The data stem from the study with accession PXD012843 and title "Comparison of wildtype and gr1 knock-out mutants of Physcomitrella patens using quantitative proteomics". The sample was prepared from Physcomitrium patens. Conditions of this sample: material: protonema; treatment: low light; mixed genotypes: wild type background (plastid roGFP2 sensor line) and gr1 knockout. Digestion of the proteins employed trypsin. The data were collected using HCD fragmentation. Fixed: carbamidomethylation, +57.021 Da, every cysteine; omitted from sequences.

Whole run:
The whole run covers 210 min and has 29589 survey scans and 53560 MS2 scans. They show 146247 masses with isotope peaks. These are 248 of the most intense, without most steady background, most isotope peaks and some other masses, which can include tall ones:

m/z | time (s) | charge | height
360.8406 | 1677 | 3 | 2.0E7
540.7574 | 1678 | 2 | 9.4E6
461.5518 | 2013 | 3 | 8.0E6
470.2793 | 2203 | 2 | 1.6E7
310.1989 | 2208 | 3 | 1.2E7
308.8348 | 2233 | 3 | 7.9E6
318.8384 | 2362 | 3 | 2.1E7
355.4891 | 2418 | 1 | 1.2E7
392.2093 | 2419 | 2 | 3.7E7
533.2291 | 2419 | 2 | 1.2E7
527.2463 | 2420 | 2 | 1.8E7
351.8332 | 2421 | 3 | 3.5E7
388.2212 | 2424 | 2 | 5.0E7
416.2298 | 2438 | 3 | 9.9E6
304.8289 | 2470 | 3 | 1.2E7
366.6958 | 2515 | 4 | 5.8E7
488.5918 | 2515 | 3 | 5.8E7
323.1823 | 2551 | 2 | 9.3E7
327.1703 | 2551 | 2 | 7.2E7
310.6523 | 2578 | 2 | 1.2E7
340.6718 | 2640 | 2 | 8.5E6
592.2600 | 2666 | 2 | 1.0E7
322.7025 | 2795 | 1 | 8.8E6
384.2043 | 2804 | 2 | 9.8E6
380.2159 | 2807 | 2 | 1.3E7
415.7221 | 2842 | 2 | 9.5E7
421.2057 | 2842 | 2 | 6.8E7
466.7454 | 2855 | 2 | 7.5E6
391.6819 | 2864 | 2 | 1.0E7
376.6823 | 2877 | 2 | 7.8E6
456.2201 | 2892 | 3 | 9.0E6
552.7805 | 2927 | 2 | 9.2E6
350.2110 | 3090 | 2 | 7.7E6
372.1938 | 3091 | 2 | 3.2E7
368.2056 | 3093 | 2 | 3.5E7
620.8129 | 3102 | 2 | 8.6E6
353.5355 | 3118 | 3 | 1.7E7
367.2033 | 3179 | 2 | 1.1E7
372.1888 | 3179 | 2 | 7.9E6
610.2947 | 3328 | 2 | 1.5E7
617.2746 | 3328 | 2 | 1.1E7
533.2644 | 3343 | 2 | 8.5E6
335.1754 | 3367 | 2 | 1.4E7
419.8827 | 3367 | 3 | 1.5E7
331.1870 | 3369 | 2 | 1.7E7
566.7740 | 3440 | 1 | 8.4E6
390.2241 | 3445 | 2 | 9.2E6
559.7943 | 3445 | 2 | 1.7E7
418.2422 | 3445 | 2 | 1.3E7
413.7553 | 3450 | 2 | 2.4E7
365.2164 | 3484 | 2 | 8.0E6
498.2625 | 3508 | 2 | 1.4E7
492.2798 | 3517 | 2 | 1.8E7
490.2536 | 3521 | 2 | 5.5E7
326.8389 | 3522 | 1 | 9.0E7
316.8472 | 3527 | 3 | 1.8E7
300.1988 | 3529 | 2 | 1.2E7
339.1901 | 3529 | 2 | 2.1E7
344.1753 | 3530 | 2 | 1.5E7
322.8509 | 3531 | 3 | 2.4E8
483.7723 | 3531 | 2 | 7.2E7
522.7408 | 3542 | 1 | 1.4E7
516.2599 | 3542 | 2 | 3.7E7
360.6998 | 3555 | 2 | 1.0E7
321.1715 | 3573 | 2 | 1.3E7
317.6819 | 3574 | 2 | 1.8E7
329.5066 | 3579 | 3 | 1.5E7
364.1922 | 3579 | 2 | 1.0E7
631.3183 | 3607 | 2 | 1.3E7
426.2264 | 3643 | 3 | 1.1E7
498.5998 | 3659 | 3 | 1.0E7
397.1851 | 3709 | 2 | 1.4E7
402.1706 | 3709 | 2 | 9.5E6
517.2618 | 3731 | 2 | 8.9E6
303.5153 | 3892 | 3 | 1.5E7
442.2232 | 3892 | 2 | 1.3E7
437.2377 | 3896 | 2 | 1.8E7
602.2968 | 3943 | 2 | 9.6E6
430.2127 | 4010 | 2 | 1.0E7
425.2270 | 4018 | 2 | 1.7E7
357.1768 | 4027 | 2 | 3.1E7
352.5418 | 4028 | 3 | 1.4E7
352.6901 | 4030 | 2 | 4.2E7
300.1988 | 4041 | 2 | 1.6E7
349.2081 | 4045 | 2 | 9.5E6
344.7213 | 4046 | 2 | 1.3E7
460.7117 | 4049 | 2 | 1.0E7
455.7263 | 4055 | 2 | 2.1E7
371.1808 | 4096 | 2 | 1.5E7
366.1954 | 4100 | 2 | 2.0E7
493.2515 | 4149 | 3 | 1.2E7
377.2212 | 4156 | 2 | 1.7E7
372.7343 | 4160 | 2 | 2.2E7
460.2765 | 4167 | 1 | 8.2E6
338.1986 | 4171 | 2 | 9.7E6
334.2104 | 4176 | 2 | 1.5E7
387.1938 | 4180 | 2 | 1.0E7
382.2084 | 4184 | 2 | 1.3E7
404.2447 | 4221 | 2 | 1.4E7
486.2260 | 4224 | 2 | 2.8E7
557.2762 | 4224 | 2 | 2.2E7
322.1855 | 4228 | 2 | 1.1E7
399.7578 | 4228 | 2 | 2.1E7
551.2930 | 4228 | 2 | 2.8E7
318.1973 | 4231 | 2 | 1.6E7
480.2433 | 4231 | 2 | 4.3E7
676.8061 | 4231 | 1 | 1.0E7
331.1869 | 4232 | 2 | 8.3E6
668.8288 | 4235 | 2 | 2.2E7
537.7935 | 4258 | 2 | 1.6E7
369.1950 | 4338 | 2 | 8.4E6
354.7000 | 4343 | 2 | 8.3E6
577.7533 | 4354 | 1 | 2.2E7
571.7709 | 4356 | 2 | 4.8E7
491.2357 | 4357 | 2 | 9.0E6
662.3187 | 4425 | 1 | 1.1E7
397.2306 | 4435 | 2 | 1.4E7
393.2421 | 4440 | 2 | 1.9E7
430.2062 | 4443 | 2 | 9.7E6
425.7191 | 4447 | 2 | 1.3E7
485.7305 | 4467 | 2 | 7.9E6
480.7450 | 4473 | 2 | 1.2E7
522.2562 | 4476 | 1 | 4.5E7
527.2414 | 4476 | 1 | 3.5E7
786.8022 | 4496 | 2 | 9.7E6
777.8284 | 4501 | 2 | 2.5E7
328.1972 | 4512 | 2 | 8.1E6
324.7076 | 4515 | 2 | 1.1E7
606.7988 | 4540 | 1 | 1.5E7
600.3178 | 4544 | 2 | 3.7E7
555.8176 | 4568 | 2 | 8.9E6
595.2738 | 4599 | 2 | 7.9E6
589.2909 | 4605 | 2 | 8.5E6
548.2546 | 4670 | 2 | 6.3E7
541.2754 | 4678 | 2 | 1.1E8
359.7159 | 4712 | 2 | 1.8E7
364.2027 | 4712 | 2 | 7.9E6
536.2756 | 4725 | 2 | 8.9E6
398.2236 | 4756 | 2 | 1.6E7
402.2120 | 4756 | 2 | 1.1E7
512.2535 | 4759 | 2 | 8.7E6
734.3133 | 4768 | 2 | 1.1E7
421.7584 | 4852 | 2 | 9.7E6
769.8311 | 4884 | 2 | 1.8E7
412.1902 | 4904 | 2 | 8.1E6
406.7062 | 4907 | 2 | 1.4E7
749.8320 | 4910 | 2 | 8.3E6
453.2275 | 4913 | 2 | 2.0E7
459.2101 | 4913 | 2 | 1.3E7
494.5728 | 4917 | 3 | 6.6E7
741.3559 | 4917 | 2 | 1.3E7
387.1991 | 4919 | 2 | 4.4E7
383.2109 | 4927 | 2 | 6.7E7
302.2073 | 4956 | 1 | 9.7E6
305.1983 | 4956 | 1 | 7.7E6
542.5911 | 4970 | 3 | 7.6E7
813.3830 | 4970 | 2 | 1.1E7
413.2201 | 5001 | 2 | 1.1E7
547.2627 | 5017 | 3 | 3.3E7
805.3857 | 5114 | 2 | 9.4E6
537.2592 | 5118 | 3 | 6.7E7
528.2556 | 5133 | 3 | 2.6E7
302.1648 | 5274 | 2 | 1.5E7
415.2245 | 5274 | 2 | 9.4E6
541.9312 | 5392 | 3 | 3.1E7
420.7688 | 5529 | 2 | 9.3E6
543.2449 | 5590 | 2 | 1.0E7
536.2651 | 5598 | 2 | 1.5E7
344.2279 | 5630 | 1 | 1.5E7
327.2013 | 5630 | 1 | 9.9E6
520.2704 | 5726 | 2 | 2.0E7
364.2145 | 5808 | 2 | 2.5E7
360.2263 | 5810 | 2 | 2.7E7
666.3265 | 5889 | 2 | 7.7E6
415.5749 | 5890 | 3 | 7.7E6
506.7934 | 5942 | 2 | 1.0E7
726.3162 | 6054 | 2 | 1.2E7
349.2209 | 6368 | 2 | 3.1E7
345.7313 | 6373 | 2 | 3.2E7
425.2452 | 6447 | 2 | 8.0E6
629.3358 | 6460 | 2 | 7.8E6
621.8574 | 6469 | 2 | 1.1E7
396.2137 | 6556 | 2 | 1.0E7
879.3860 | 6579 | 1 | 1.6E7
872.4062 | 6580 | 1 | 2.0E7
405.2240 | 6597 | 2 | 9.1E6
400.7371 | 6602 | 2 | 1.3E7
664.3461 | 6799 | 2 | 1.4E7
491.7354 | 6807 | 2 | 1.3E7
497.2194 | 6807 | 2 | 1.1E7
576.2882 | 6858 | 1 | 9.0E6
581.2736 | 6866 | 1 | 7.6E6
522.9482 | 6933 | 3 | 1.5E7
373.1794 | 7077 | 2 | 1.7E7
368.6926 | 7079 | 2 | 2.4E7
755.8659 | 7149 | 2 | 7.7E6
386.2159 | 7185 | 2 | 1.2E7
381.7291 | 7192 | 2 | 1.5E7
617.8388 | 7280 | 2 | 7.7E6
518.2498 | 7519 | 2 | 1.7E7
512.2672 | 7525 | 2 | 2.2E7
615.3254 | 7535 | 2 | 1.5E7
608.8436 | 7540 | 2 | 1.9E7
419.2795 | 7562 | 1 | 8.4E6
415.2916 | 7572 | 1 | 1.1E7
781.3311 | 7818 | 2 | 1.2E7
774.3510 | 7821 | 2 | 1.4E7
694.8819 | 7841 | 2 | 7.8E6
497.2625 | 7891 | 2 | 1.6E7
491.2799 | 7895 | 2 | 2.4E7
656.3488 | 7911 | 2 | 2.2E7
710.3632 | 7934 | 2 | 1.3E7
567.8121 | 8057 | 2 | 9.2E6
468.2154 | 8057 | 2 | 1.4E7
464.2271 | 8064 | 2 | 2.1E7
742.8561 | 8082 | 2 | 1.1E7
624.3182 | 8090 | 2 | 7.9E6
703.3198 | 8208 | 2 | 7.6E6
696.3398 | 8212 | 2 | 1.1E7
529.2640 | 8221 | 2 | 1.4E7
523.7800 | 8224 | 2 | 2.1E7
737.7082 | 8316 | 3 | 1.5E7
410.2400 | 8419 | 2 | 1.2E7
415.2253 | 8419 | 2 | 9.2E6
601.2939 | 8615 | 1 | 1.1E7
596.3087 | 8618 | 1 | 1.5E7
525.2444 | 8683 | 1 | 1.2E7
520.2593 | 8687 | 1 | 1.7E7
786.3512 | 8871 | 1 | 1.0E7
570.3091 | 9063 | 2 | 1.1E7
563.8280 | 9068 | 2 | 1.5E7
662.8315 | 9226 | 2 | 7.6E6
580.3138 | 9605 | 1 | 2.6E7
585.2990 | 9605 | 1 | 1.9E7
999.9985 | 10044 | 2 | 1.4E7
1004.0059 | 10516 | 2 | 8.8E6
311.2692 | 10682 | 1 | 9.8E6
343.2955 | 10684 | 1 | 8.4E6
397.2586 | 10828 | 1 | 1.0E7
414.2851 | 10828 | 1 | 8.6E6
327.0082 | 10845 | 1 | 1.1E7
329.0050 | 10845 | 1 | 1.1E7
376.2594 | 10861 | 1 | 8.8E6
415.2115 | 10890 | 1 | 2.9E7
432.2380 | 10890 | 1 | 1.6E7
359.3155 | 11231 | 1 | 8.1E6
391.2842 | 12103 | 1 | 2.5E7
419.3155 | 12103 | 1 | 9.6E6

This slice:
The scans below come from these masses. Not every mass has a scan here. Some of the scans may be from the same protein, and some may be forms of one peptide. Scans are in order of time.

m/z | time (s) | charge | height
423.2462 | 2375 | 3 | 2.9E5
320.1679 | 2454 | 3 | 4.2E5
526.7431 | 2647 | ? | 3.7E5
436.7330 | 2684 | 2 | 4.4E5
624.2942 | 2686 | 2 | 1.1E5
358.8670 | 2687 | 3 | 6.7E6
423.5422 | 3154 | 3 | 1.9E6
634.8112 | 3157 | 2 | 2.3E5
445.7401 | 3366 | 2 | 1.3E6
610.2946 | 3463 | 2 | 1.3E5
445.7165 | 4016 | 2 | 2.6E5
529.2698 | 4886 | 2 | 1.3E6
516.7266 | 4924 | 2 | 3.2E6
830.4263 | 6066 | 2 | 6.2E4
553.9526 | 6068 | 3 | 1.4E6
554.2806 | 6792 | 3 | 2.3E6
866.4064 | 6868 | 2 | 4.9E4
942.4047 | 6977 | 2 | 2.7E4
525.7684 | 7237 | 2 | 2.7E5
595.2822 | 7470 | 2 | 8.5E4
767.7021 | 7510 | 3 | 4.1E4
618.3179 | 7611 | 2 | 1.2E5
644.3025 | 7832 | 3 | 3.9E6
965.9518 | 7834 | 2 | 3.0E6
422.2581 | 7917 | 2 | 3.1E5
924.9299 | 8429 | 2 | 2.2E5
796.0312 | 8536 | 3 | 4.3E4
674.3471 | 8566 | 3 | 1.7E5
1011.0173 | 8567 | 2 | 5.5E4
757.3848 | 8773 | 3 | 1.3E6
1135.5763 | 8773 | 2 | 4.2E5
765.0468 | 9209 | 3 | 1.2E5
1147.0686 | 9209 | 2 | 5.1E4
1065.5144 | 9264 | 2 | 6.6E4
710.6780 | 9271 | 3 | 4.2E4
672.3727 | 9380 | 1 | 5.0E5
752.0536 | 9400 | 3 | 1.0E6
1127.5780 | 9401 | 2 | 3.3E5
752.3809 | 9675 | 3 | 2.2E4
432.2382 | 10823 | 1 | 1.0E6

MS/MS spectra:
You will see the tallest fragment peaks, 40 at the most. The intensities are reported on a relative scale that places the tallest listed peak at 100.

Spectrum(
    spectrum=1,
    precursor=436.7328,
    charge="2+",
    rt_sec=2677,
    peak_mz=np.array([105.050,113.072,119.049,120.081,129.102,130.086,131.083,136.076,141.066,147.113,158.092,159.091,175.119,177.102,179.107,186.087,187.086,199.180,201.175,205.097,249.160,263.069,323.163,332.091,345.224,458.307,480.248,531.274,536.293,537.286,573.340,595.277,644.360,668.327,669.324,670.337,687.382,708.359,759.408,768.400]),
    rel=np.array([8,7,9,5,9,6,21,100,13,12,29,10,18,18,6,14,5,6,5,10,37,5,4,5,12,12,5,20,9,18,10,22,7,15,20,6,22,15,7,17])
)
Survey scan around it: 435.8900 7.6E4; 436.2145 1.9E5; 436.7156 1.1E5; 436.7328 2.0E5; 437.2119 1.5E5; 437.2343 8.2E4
Peak labels: y(1) at 175.12, y(3) at 345.22, y(4) at 458.31, y(5) at 573.34, y(6) at 687.38, b(2) at 186.09, a(2) at 158.09
Best hit: NANDLAVR
Est. probability: 99%

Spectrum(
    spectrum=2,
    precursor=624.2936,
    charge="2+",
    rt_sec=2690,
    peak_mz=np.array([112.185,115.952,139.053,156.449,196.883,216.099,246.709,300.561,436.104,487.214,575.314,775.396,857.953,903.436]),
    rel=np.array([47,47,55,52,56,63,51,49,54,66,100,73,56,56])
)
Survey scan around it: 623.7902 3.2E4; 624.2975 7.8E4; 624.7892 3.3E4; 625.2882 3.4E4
Peak labels: y(5) at 575.31, y(7) at 775.40, y(8) at 903.44, b(2) at 216.10
Best hit: TNEQEAVETAR
Est. probability: 90%

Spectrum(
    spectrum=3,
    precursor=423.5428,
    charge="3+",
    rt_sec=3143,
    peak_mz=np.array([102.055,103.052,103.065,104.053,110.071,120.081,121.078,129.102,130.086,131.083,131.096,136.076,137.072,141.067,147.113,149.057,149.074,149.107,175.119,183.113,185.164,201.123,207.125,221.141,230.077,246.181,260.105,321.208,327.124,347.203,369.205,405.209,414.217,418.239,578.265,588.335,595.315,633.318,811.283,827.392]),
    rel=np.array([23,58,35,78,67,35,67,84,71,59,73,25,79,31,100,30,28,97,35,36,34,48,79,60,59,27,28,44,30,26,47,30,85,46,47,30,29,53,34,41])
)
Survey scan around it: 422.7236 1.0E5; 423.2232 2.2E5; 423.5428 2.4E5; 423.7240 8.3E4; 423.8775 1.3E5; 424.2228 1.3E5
Peak labels: y(1) at 147.11, y(2) at 246.18, y(7) at 827.39, y(10)(2+) at 578.27, y(1)-H2O at 129.10, y(1)-NH3 at 130.09, a(2) at 201.12, imm H at 110.07
Best hit: LDNVHDDDVVK
Est. probability: 90%

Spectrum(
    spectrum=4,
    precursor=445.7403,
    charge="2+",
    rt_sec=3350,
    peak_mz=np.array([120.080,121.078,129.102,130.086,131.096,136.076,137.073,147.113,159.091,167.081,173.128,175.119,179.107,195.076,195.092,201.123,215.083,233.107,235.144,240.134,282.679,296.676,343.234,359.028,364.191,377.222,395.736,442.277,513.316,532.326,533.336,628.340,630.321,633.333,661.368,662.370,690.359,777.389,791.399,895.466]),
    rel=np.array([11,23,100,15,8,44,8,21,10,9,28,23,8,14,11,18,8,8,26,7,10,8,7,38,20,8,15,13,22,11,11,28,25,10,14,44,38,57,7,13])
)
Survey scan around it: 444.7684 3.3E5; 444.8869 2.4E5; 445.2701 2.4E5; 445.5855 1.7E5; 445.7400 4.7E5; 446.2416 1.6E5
Peak labels: y(1) at 175.12, y(4) at 442.28, y(5) at 513.32, y(6) at 628.34, y(7) at 791.40, a(2) at 235.14, imm Y at 136.08
Best hit: VYDAPVAR
Est. probability: 90%

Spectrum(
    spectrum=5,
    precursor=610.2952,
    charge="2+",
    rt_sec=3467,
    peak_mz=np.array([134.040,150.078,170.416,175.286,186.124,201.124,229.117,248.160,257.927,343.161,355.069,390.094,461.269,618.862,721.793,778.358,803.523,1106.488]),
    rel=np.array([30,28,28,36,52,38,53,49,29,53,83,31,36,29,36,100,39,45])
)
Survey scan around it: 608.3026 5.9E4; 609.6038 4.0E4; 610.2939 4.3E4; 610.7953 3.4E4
Peak labels: y(2) at 248.16, y(4) at 461.27, y(7) at 778.36, y(10) at 1106.49, b(2) at 229.12, b(3) at 343.16, a(2) at 201.12
Best hit: LDNVSDDNVTK
Est. probability: 99%

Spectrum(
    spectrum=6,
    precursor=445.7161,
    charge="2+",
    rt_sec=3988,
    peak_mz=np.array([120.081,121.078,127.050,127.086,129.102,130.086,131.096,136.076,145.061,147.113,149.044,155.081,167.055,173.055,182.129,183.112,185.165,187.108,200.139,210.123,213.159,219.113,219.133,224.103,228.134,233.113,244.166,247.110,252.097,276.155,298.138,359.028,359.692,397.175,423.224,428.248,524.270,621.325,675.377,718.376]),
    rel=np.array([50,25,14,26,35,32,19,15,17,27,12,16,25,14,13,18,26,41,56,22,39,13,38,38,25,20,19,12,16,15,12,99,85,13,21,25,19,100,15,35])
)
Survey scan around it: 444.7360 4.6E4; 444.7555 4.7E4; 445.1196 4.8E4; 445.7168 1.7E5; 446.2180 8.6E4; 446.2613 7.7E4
Peak labels: y(1) at 147.11, y(2) at 276.16, y(3) at 423.22, y(4) at 524.27, y(5) at 621.33, y(6) at 718.38, y(6)(2+) at 359.69, b(2) at 173.06, y(1)-H2O at 129.10, y(1)-NH3 at 130.09, b(3)-H2O at 252.10, a(2) at 145.06, imm F at 120.08
Best hit: DGPPTFEK
Est. probability: 99%

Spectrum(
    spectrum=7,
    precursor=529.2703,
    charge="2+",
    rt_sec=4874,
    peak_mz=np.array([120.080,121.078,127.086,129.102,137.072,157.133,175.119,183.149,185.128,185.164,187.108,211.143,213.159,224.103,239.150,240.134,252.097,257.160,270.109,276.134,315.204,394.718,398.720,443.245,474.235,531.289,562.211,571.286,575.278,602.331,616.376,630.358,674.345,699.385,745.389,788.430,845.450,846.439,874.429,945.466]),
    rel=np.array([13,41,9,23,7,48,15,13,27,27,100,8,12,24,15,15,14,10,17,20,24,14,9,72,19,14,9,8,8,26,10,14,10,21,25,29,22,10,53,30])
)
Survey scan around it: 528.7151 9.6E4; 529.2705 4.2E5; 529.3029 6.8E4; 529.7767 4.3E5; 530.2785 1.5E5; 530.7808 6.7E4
Peak labels: y(2) at 187.11, y(3) at 315.20, y(7) at 788.43, y(7)(2+) at 394.72, y(8)(2+) at 443.25, b(3) at 270.11, y(6)-NH3 at 674.35, b(3)-H2O at 252.10, int PTFQ at 474.24, int PPTFQ at 571.29, int PTFQK at 602.33, int PPTFQK at 699.39, imm F at 120.08
Best hit: DGPPTFQKPA
Est. probability: 60%

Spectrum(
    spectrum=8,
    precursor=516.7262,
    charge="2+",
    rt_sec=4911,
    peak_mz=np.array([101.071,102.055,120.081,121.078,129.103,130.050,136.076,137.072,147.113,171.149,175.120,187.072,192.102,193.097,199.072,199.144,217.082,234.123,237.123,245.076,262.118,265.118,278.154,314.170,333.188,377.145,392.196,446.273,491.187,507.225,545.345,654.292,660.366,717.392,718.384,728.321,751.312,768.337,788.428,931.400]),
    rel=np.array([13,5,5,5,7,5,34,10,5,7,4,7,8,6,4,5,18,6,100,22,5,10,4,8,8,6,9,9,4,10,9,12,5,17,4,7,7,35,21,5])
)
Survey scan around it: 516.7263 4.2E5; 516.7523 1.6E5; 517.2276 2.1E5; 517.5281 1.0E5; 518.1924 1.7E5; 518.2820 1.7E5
Peak labels: y(1) at 147.11, y(2) at 278.15, y(3) at 392.20, y(4) at 507.23, y(5) at 654.29, y(6) at 768.34, y(7) at 931.40, b(2) at 265.12, y(1)-H2O at 129.10, y(6)-NH3 at 751.31, a(2) at 237.12, int NF-CO at 234.12, int NF at 262.12, int NFD at 377.15, int NFDN at 491.19, imm F at 120.08, imm Y at 136.08
Best hit: TYNFDNMK
Est. probability: 99%

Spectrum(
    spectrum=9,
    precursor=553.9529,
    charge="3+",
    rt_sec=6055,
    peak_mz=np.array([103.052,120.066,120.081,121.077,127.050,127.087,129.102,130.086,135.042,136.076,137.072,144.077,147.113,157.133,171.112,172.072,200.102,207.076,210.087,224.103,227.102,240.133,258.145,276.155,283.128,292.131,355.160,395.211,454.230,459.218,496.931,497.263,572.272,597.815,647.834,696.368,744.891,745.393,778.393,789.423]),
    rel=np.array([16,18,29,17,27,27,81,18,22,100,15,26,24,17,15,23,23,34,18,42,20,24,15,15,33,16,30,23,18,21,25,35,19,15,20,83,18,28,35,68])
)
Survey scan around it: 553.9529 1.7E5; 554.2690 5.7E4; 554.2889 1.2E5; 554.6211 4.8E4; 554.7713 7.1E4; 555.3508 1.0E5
Peak labels: y(1) at 147.11, y(2) at 276.16, y(7) at 789.42, y(7)(2+) at 395.21, y(11)(2+) at 647.83, y(12)(2+) at 696.37, y(13)(2+) at 744.89, y(13)(3+) at 496.93, b(2) at 172.07, y(1)-H2O at 129.10, y(1)-NH3 at 130.09, y(2)-H2O at 258.15, a(2) at 144.08, int PPTFE at 572.27, imm F at 120.08, y(13)(3+) iso1 at 497.26, y(13)(2+) iso1 at 745.39
Best hit: NGPPTFEKPAMTIEK
Est. probability: 90%

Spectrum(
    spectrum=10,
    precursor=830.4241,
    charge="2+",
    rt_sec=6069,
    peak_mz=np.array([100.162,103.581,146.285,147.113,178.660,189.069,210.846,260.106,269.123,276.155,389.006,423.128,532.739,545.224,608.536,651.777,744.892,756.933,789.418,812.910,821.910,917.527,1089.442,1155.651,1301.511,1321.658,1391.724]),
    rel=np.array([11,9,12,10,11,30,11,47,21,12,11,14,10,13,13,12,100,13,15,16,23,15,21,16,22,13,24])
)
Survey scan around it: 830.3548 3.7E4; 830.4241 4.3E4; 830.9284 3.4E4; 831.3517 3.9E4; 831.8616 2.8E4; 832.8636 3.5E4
Same neutral mass as scan 9, in a different charge state and at about the same time. Shared peaks include that scan's y(1), y(2), y(7) and y(13)(2+).
Peak labels: y(1) at 147.11, y(2) at 276.16, y(7) at 789.42, y(12) at 1391.72, y(13)(2+) at 744.89, b(3) at 269.12, p-NH3(2+) at 821.91
Best hit: NGPPTFEKPAMTIEK
Est. probability: 90%

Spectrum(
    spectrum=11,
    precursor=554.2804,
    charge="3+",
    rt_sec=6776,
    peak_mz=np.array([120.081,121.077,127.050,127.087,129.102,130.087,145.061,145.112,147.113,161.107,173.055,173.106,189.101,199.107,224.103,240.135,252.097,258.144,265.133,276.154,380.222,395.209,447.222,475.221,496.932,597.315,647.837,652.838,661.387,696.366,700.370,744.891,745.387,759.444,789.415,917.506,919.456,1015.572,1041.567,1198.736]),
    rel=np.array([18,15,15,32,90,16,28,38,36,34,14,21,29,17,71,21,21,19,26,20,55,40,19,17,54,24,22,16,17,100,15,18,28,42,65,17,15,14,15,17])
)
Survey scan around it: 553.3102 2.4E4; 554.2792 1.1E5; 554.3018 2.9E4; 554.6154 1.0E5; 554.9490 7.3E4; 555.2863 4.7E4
Compared with scan 6, the neutral mass is about 770.40 Da heavier. Shared peaks include scan 6's b(2), y(1) and y(2). Shifted by that mass, divided by the ion's charge: that scan's y(6)(2+) to 744.89 (y(13)(2+) here).
Peak labels: y(1) at 147.11, y(2) at 276.15, y(7) at 789.42, y(7)(2+) at 395.21, y(8) at 917.51, y(10)(2+) at 597.32, y(11)(2+) at 647.84, y(12)(2+) at 696.37, y(13)(2+) at 744.89, y(13)(3+) at 496.93, b(2) at 173.06, y(1)-H2O at 129.10, y(1)-NH3 at 130.09, y(2)-H2O at 258.14, b(3)-H2O at 252.10, a(2) at 145.06, int PTFE at 475.22, imm F at 120.08, y(13)(2+) iso1 at 745.39
Best hit: DGPPTFEKPAMTIEK
Est. probability: 99%

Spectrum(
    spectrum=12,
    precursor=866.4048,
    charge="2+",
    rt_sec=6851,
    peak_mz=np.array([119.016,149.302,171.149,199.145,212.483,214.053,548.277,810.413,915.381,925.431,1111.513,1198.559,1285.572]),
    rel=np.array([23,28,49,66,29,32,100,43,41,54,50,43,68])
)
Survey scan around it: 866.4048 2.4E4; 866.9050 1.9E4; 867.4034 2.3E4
Peak labels: y(5) at 548.28, y(7) at 810.41, y(8) at 925.43, y(9) at 1111.51, y(10) at 1198.56, y(11) at 1285.57, b(2) at 199.15, a(2) at 171.15
Best hit: VVTM(+15.99)SSWDYVSTGQR
Est. probability: 99%

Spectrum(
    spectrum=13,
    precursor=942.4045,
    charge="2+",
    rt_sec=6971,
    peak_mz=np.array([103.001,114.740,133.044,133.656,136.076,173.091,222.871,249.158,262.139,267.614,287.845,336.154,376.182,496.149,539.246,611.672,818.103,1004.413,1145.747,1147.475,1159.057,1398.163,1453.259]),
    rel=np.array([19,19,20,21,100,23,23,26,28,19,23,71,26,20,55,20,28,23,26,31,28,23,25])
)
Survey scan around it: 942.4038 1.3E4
Peak labels: y(2) at 262.14, y(3) at 376.18, y(4) at 539.25, y(9) at 1147.48, b(2) at 173.09, b(3) at 336.15, int DCGY at 496.15, imm C(cam) at 133.04, imm Y at 136.08
Best hit: TAYICQDCGYIYNDK
Est. probability: 90%

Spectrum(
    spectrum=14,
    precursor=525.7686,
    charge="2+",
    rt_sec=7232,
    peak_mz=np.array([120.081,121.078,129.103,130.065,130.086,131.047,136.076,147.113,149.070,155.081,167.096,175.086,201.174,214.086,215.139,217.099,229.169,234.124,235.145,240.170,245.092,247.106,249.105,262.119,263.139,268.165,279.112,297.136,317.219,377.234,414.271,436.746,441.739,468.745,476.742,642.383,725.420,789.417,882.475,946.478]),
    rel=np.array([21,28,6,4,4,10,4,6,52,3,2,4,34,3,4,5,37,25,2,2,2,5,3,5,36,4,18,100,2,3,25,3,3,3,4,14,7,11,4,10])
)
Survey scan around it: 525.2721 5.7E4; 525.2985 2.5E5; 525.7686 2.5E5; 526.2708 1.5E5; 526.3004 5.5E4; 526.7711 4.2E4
Peak labels: y(1) at 147.11, y(3) at 317.22, y(4) at 414.27, y(6) at 642.38, y(7) at 789.42, y(8)(2+) at 468.75, b(2) at 262.12, y(1)-H2O at 129.10, y(1)-NH3 at 130.09, y(7)-CH4SO at 725.42, y(8)-CH4SO(2+) at 436.75, b(2)-NH3 at 245.09, a(2) at 234.12, int LPG at 268.17, imm F at 120.08
Best hit: NFM(+15.99)DLPGIK
Est. probability: 99%

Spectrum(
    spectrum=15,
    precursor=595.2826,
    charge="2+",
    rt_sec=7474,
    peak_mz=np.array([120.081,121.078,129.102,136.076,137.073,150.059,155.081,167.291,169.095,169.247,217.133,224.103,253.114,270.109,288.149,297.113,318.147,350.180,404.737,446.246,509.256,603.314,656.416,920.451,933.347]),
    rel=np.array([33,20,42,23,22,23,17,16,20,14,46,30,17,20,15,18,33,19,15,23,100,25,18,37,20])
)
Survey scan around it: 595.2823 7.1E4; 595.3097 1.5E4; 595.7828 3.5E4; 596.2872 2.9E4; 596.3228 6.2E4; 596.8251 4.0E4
Against scan 6, this peptide measures about 299.13 Da heavier. Moved by the same mass, divided by the ion's charge: that scan's y(1) to 446.25 (y(4) here), y(5) to 920.45 (y(8) here), y(6)(2+) to 509.26 (y(9)(2+) here).
Peak labels: y(1) at 150.06, y(3) at 318.15, y(4) at 446.25, y(5)(2+) at 288.15, y(8) at 920.45, y(9)(2+) at 509.26, b(3) at 270.11, int GP at 155.08, int PTFEK at 603.31, imm F at 120.08
Best hit: DGPPTFEKPAM
Est. probability: 99%

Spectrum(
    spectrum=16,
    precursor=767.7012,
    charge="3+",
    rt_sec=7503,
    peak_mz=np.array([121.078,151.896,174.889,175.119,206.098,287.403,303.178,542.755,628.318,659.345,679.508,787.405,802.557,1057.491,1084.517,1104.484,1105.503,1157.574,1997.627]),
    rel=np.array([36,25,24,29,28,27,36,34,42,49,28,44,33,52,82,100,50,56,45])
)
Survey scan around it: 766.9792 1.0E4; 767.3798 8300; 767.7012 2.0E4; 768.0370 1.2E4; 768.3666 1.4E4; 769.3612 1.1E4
Peak labels: y(1) at 175.12, y(2) at 303.18, y(5) at 659.35, y(6) at 787.41, y(9) at 1104.48, b(5) at 628.32, b(10) at 1084.52, b(10)(2+) at 542.76
Best hit: VDRWAGLGNDISDDQQDIQR
Est. probability: 90%

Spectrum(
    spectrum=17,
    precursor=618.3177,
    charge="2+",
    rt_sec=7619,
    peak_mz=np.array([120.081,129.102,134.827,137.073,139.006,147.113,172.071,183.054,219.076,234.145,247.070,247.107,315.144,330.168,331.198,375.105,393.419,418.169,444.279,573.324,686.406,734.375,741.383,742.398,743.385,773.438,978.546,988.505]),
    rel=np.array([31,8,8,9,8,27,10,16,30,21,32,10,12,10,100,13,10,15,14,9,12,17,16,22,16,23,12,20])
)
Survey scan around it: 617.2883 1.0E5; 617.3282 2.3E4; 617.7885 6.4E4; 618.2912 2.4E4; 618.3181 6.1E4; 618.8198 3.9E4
Peak labels: y(1) at 147.11, y(2) at 234.15, y(3) at 331.20, y(4) at 444.28, y(5) at 573.32, y(6) at 686.41, y(7) at 773.44, y(1)-H2O at 129.10, int GN at 172.07, int SLE at 330.17, imm F at 120.08
Best hit: SGNGFSLEIPSK
Est. probability: 99%

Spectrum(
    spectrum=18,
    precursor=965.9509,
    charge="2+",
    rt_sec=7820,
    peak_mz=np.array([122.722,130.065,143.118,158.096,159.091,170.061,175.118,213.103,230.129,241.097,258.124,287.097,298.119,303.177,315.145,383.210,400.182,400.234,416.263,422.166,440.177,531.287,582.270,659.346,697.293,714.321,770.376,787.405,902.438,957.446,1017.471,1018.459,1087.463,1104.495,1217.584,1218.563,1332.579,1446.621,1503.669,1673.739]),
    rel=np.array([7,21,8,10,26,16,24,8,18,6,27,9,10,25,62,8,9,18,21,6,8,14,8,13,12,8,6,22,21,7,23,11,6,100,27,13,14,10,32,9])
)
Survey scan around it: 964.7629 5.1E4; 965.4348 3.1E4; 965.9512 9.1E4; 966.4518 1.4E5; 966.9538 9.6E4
Against scan 16, this peptide measures about 370.19 Da lighter. Shared peaks include that scan's y(1), y(2), y(5), y(6) and y(9). Moved by the same mass: that scan's b(5) to 258.12 (b(2) here), b(10) to 714.32 (b(7) here).
Peak labels: y(1) at 175.12, y(2) at 303.18, y(3) at 416.26, y(4) at 531.29, y(5) at 659.35, y(6) at 787.41, y(7) at 902.44, y(8) at 1017.47, y(9) at 1104.50, y(10) at 1217.58, y(13) at 1503.67, b(2) at 258.12, b(3) at 315.15, b(7) at 714.32, y(6)-NH3 at 770.38, y(9)-NH3 at 1087.46, b(6)-NH3 at 582.27, b(7)-NH3 at 697.29, a(2) at 230.13, p-NH3(2+) at 957.45, int GND at 287.10, int LGND at 400.18, imm W at 159.09
Best hit: WAGLGNDISDDQQDIQR
Est. probability: 99%

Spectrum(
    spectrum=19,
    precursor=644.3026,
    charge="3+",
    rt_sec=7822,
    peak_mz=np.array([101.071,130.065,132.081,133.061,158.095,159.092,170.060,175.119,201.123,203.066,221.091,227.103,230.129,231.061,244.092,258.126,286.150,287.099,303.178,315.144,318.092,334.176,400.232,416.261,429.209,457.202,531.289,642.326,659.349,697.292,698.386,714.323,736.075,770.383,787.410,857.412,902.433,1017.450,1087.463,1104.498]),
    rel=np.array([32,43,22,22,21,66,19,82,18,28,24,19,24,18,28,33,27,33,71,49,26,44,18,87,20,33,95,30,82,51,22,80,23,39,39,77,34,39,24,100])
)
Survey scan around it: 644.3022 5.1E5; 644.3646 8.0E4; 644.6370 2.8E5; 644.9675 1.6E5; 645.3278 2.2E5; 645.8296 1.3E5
Same neutral mass as scan 18, at another charge and at about the same time. Shared peaks include that scan's y(2), y(3), y(4), y(5), y(6), y(7), y(8) and y(9).
Peak labels: y(1) at 175.12, y(2) at 303.18, y(3) at 416.26, y(4) at 531.29, y(5) at 659.35, y(6) at 787.41, y(7) at 902.43, y(8) at 1017.45, y(9) at 1104.50, b(2) at 258.13, b(3) at 315.14, b(7) at 714.32, y(1)-NH3 at 158.10, y(2)-NH3 at 286.15, y(5)-NH3 at 642.33, y(6)-NH3 at 770.38, y(9)-NH3 at 1087.46, b(7)-NH3 at 697.29, a(2) at 230.13, int IS at 201.12, int SD at 203.07, int DD at 231.06, int DQ at 244.09, int GND at 287.10, int SDD at 318.09, imm Q at 101.07, imm W at 159.09
Best hit: WAGLGNDISDDQQDIQR
Est. probability: 99%

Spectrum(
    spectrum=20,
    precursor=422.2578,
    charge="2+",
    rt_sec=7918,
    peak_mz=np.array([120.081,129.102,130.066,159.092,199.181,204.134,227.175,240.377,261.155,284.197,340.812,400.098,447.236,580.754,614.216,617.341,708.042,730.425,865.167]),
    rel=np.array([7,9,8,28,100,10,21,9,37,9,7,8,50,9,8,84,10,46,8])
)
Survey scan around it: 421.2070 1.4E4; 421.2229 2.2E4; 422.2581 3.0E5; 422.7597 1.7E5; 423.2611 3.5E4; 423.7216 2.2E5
Peak labels: y(2) at 204.13, y(3) at 261.16, y(4) at 447.24, y(6) at 617.34, y(7) at 730.43, b(2) at 227.18, b(3) at 284.20, y(1)-H2O at 129.10, a(2) at 199.18, imm W at 159.09
Best hit: ILGIWGGK
Est. probability: 99%

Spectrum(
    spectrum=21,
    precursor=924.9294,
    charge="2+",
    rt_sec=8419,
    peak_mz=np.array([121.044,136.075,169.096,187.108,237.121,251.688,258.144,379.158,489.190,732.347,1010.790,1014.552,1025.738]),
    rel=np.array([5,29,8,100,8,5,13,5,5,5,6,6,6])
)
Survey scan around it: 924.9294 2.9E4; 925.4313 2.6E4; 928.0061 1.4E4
Peak labels: y(2) at 187.11, y(3) at 258.14, b(3) at 379.16, y(2)-H2O at 169.10, a(2) at 237.12, imm Y at 136.08
Best hit: TYNFDNM(+15.99)KDGLYIAPA
Est. probability: 60%

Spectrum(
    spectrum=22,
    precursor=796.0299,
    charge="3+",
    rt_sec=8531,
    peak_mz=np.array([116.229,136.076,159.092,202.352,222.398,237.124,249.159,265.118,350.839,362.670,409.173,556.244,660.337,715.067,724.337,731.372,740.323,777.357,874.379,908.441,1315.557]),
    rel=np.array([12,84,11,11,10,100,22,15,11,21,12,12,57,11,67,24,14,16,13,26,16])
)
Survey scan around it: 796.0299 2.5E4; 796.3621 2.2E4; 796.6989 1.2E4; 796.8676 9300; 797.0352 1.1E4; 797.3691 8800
Peak labels: y(3) at 409.17, y(4) at 556.24, y(6) at 724.34, y(6)(2+) at 362.67, y(8) at 908.44, b(2) at 265.12, b(11) at 1315.56, y(6)-CH4SO at 660.34, y(7)-CH4SO at 731.37, y(7)-H2O at 777.36, a(2) at 237.12, imm Y at 136.08
Best hit: TYNFDNM(+15.99)KDGLYIAPAFM(+15.99)DK
Est. probability: 90%

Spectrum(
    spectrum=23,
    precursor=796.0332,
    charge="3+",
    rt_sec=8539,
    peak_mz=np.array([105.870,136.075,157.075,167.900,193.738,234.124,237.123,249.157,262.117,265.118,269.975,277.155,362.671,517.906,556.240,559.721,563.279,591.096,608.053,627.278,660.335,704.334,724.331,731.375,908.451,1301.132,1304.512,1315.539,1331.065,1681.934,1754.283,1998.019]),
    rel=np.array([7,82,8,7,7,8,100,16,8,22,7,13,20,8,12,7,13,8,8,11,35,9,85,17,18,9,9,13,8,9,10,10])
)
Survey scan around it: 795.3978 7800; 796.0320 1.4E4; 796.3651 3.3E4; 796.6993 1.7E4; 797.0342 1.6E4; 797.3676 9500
Same precursor as scan 22 and at about the same time. Recurring here: scan 22's b(2), b(11), y(4), y(6), y(6)(2+) and y(8).
Peak labels: y(4) at 556.24, y(5) at 627.28, y(6) at 724.33, y(6)(2+) at 362.67, y(8) at 908.45, b(2) at 265.12, b(11) at 1315.54, y(5)-CH4SO at 563.28, y(6)-CH4SO at 660.34, a(2) at 237.12, int NF-CO at 234.12, int LY-CO at 249.16, int NF at 262.12, int LY at 277.16, imm Y at 136.08
Best hit: TYNFDNM(+15.99)KDGLYIAPAFM(+15.99)DK
Est. probability: 90%

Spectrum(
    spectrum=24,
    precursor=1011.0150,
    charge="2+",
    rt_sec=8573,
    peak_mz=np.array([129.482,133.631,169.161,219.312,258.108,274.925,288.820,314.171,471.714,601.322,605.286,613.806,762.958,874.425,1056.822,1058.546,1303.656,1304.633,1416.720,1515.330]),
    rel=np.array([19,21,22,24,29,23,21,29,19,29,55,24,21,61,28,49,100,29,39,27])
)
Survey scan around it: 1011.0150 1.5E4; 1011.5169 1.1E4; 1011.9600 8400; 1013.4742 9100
Peak labels: y(9) at 874.43, y(11) at 1058.55, y(14) at 1303.66, y(15) at 1416.72, b(3) at 314.17, b(5) at 605.29, int EQ at 258.11
Best hit: LAEQYLSSAALGDANADAIK
Est. probability: 90%

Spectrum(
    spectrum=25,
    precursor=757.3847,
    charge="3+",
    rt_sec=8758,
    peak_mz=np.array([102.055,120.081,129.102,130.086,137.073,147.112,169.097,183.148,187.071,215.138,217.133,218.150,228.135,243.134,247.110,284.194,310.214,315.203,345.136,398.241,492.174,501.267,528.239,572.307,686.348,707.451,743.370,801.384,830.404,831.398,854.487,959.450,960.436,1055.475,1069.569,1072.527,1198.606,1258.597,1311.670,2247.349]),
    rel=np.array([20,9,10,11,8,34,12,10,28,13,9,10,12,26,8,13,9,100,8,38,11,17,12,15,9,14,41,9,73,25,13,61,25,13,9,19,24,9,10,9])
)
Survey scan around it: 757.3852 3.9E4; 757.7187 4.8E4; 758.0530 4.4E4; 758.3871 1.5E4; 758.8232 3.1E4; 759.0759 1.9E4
Peak labels: y(1) at 147.11, y(2) at 218.15, y(3) at 315.20, y(5) at 501.27, y(6) at 572.31, y(7) at 686.35, y(8) at 743.37, y(9) at 830.40, y(10) at 959.45, y(11) at 1072.53, y(13) at 1258.60, b(3) at 284.19, b(4) at 398.24, b(7) at 707.45, b(8) at 854.49, b(11) at 1069.57, b(12) at 1198.61, y(1)-H2O at 129.10, y(1)-NH3 at 130.09, int PA at 169.10, int GE at 187.07, int EL-CO at 215.14, int IN at 228.14, int EL at 243.13, int VM(+15.99) at 247.11, int PIV at 310.21, imm E at 102.06
Best hit: LGINPIVM(+15.99)SAGELESGNAGEPAK
Est. probability: 99%

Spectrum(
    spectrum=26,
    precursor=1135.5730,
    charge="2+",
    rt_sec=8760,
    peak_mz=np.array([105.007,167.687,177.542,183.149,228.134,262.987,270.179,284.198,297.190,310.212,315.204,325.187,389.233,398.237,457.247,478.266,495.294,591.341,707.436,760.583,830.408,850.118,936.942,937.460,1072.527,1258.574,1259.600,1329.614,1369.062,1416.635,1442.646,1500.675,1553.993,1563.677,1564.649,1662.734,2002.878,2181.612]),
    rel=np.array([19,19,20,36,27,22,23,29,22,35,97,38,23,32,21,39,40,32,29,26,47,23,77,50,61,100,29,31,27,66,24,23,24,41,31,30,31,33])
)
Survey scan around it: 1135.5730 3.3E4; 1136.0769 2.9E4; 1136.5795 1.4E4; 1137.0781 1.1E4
Same neutral mass as scan 25, in a different charge state and at about the same time. Shared peaks include that scan's b(3), b(4), b(7), y(3), y(9), y(11) and y(13).
Peak labels: y(3) at 315.20, y(9) at 830.41, y(11) at 1072.53, y(13) at 1258.57, y(14) at 1329.61, y(15) at 1416.64, y(16) at 1563.68, y(17) at 1662.73, y(19)(2+) at 936.94, b(3) at 284.20, b(4) at 398.24, b(5) at 495.29, b(7) at 707.44, y(3)-H2O at 297.19, b(5)-NH3 at 478.27, b(6)-NH3 at 591.34, int PIV at 310.21
Best hit: LGINPIVM(+15.99)SAGELESGNAGEPAK
Est. probability: 99%

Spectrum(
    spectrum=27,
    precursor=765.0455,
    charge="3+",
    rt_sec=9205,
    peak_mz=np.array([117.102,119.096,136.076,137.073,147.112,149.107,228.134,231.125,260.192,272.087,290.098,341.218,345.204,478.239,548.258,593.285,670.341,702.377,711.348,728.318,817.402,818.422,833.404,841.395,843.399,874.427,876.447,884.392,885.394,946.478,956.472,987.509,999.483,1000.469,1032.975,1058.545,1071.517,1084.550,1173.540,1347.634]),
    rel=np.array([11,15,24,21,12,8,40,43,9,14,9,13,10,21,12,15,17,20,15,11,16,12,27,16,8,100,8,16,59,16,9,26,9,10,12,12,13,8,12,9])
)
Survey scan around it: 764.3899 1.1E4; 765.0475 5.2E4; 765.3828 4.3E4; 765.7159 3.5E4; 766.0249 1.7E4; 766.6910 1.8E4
Peak labels: y(1) at 147.11, y(2) at 260.19, y(7) at 702.38, y(8) at 817.40, y(9) at 874.43, y(10) at 987.51, y(11) at 1058.55, y(14) at 1347.63, b(2) at 228.13, b(3) at 341.22, b(6) at 670.34, b(7) at 833.40, b(8) at 946.48, int SSD-H2O at 272.09, int SSD at 290.10, imm Y at 136.08
Best hit: VQLAEEYLSSDALGDANADAIK
Est. probability: 99%

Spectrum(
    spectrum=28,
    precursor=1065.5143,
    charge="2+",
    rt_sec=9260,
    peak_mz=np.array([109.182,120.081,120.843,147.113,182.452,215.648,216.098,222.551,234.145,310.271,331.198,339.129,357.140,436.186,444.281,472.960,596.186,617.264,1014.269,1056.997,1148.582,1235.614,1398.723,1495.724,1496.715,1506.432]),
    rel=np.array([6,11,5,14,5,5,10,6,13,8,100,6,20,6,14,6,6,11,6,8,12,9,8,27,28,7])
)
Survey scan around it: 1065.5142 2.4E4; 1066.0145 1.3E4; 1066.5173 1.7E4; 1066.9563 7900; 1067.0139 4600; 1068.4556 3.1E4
Against scan 17, this peptide measures about 894.39 Da heavier. Recurring here: scan 17's y(1), y(2), y(3) and y(4).
Peak labels: y(1) at 147.11, y(2) at 234.15, y(3) at 331.20, y(4) at 444.28, y(11) at 1148.58, y(12) at 1235.61, y(14) at 1495.72, b(2) at 216.10, b(4)-NH3 at 357.14, b(6)-H2O at 617.26, p-NH3(2+) at 1057.00, imm F at 120.08, y(14) iso1 at 1496.72
Best hit: QSTGFNPYSGNGFSLEIPSK
Est. probability: 90%

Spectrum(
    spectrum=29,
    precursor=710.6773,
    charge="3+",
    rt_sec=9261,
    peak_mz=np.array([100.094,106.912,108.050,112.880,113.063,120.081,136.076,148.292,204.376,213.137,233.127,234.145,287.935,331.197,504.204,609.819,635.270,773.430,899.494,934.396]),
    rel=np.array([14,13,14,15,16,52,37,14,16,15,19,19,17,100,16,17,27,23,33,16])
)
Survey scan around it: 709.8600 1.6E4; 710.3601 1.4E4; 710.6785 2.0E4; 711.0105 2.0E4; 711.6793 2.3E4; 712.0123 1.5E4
Relative to scan 17, this peptide measures about 894.39 Da heavier. Recurring here: scan 17's y(2), y(3) and y(7).
Peak labels: y(2) at 234.15, y(3) at 331.20, y(7) at 773.43, b(6) at 635.27, b(5)-NH3 at 504.20, imm F at 120.08, imm Y at 136.08
Best hit: QSTGFNPYSGNGFSLEIPSK
Est. probability: 60%

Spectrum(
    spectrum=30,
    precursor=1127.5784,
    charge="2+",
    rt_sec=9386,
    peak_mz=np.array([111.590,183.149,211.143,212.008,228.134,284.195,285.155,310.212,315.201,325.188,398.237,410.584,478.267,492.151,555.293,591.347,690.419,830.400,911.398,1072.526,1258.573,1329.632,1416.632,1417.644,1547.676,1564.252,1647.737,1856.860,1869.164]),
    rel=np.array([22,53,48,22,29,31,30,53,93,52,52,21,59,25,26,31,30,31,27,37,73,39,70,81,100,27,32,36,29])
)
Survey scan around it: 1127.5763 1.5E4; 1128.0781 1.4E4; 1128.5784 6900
Relative to scan 26, this peptide measures about 15.99 Da lighter. Recurring here: that scan's b(3), b(4), y(3), y(9), y(11), y(13) and y(14). Shifted by that mass: that scan's y(16) to 1547.68.
Peak labels: y(3) at 315.20, y(9) at 830.40, y(11) at 1072.53, y(13) at 1258.57, y(14) at 1329.63, y(16) at 1547.68, b(3) at 284.20, b(4) at 398.24, b(5)-NH3 at 478.27, b(6)-NH3 at 591.35, b(7)-NH3 at 690.42, int PI-CO at 183.15, int PI at 211.14, int IN at 228.13, int GIN at 285.16, int PIV at 310.21, int INP at 325.19
Best hit: LGINPIVMSAGELESGNAGEPAK
Est. probability: 90%

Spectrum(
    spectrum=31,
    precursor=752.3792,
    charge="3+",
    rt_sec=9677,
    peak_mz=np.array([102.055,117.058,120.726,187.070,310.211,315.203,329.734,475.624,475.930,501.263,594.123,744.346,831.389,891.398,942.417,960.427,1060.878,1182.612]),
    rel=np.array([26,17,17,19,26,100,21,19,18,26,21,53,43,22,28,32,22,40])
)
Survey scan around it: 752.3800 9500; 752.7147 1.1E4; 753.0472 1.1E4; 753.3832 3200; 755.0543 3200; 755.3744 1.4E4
Peak labels: y(3) at 315.20, y(5) at 501.26, y(8) at 744.35, y(9) at 831.39, y(10) at 960.43, b(12) at 1182.61, y(10)-H2O at 942.42, int GE at 187.07, int PIV at 310.21, imm E at 102.06
Best hit: LGINPIVMSAGELESGN(+0.98)AGEPAK
Est. probability: 85%

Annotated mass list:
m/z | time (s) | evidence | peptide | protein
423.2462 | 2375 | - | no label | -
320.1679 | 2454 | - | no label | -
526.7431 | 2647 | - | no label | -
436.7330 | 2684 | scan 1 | NANDLAVR | Rubredoxin-like domain-containing protein (A0A2K1IUI3)
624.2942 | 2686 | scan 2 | TNEQEAVETAR | UBC core domain-containing protein (A9TIG8)
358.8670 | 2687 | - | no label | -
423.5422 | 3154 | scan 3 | LDNVHDDDVVK | a variant or close relative of Ribulose bisphosphate carboxylase/oxygenase activase, chloroplastic (A9TBP0)
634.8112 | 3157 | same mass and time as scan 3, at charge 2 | LDNVHDDDVVK | a variant or close relative of Ribulose bisphosphate carboxylase/oxygenase activase, chloroplastic (A9TBP0)
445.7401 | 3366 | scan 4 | VYDAPVAR | Rubredoxin-like domain-containing protein (A0A2K1IUI3)
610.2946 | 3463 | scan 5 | LDNVSDDNVTK | Ribulose bisphosphate carboxylase/oxygenase activase, chloroplastic (A9TBP0)
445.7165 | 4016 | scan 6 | DGPPTFEK | Ribulose bisphosphate carboxylase/oxygenase activase, chloroplastic (A9TBP0) (or a close relative)
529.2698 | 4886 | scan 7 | DGPPTFQKPA (uncertain) | a variant or close relative of Ribulose bisphosphate carboxylase/oxygenase activase, chloroplastic (A9TBP0), if the peptide is right
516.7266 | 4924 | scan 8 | TYNFDNMK | Ribulose bisphosphate carboxylase/oxygenase activase, chloroplastic (A9TBP0)
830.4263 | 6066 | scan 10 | NGPPTFEKPAMTIEK | Ribulose bisphosphate carboxylase/oxygenase activase, chloroplastic (A9TBP0)
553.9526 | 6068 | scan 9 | NGPPTFEKPAMTIEK | Ribulose bisphosphate carboxylase/oxygenase activase, chloroplastic (A9TBP0)
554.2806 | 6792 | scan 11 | DGPPTFEKPAMTIEK | Ribulose bisphosphate carboxylase/oxygenase activase, chloroplastic (A9TBP0) (or a close relative)
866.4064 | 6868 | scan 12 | VVTM(+15.99)SSWDYVSTGQR | Ribulose bisphosphate carboxylase/oxygenase activase, chloroplastic (A9TBP0)
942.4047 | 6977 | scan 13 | TAYICQDCGYIYNDK | Rubredoxin-like domain-containing protein (A0A2K1IUI3)
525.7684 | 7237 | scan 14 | NFM(+15.99)DLPGIK | Ribulose bisphosphate carboxylase/oxygenase activase, chloroplastic (A9TBP0) (or a close relative)
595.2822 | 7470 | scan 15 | DGPPTFEKPAM | Ribulose bisphosphate carboxylase/oxygenase activase, chloroplastic (A9TBP0) (or a close relative)
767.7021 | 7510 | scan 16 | VDRWAGLGNDISDDQQDIQR | Ribulose bisphosphate carboxylase/oxygenase activase, chloroplastic (A9TBP0)
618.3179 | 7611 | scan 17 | SGNGFSLEIPSK | WRKY domain-containing protein (A0A7I4D0Y6)
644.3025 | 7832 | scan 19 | WAGLGNDISDDQQDIQR | Ribulose bisphosphate carboxylase/oxygenase activase, chloroplastic (A9TBP0)
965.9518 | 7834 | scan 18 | WAGLGNDISDDQQDIQR | Ribulose bisphosphate carboxylase/oxygenase activase, chloroplastic (A9TBP0)
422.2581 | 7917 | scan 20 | ILGIWGGK | Ribulose bisphosphate carboxylase/oxygenase activase, chloroplastic (A9TBP0)
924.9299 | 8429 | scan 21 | TYNFDNM(+15.99)KDGLYIAPA (uncertain) | Ribulose bisphosphate carboxylase/oxygenase activase, chloroplastic (A9TBP0), if the peptide is right
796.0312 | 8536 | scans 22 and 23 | TYNFDNM(+15.99)KDGLYIAPAFM(+15.99)DK | Ribulose bisphosphate carboxylase/oxygenase activase, chloroplastic (A9TBP0)
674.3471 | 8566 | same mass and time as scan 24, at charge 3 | LAEQYLSSAALGDANADAIK | Ribulose bisphosphate carboxylase/oxygenase activase, chloroplastic (A9TBP0)
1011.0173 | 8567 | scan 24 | LAEQYLSSAALGDANADAIK | Ribulose bisphosphate carboxylase/oxygenase activase, chloroplastic (A9TBP0)
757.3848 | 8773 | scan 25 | LGINPIVM(+15.99)SAGELESGNAGEPAK | Ribulose bisphosphate carboxylase/oxygenase activase, chloroplastic (A9TBP0)
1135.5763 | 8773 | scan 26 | LGINPIVM(+15.99)SAGELESGNAGEPAK | Ribulose bisphosphate carboxylase/oxygenase activase, chloroplastic (A9TBP0)
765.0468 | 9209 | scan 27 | VQLAEEYLSSDALGDANADAIK | a variant or close relative of Ribulose bisphosphate carboxylase/oxygenase activase, chloroplastic (A9TBP0)
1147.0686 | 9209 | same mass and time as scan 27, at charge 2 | VQLAEEYLSSDALGDANADAIK | a variant or close relative of Ribulose bisphosphate carboxylase/oxygenase activase, chloroplastic (A9TBP0)
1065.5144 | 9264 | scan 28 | QSTGFNPYSGNGFSLEIPSK | WRKY domain-containing protein (A0A7I4D0Y6)
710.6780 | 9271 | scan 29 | QSTGFNPYSGNGFSLEIPSK (uncertain) | WRKY domain-containing protein (A0A7I4D0Y6), if the peptide is right
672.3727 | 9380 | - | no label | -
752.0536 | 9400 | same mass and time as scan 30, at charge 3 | LGINPIVMSAGELESGNAGEPAK | Ribulose bisphosphate carboxylase/oxygenase activase, chloroplastic (A9TBP0)
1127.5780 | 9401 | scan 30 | LGINPIVMSAGELESGNAGEPAK | Ribulose bisphosphate carboxylase/oxygenase activase, chloroplastic (A9TBP0)
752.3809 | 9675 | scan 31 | LGINPIVMSAGELESGN(+0.98)AGEPAK | Ribulose bisphosphate carboxylase/oxygenase activase, chloroplastic (A9TBP0)
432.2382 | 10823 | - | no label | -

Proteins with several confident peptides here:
- Scans 1, 4 and 13: 3 peptides of Rubredoxin-like domain-containing protein (LOC112273566, A0A2K1IUI3). These scans cover residues 76-90 and 114-129 of its 169 residues.
- Scans 3, 5, 6, 8, 9, 10, 11, 12, 14, 15, 16, 18, 19, 20, 22, 23, 24, 25, 26, 27, 30 and 31: 16 peptides of Ribulose bisphosphate carboxylase/oxygenase activase, chloroplastic (LOC112286590, A9TBP0) or of its close relatives. Scans 7 and 21 may belong here too.
- Scans 17 and 28: 2 peptides of WRKY domain-containing protein (LOC112278723, A0A7I4D0Y6). These scans cover residues 1030-1049 of its 1202 residues. Scan 29 may belong here too.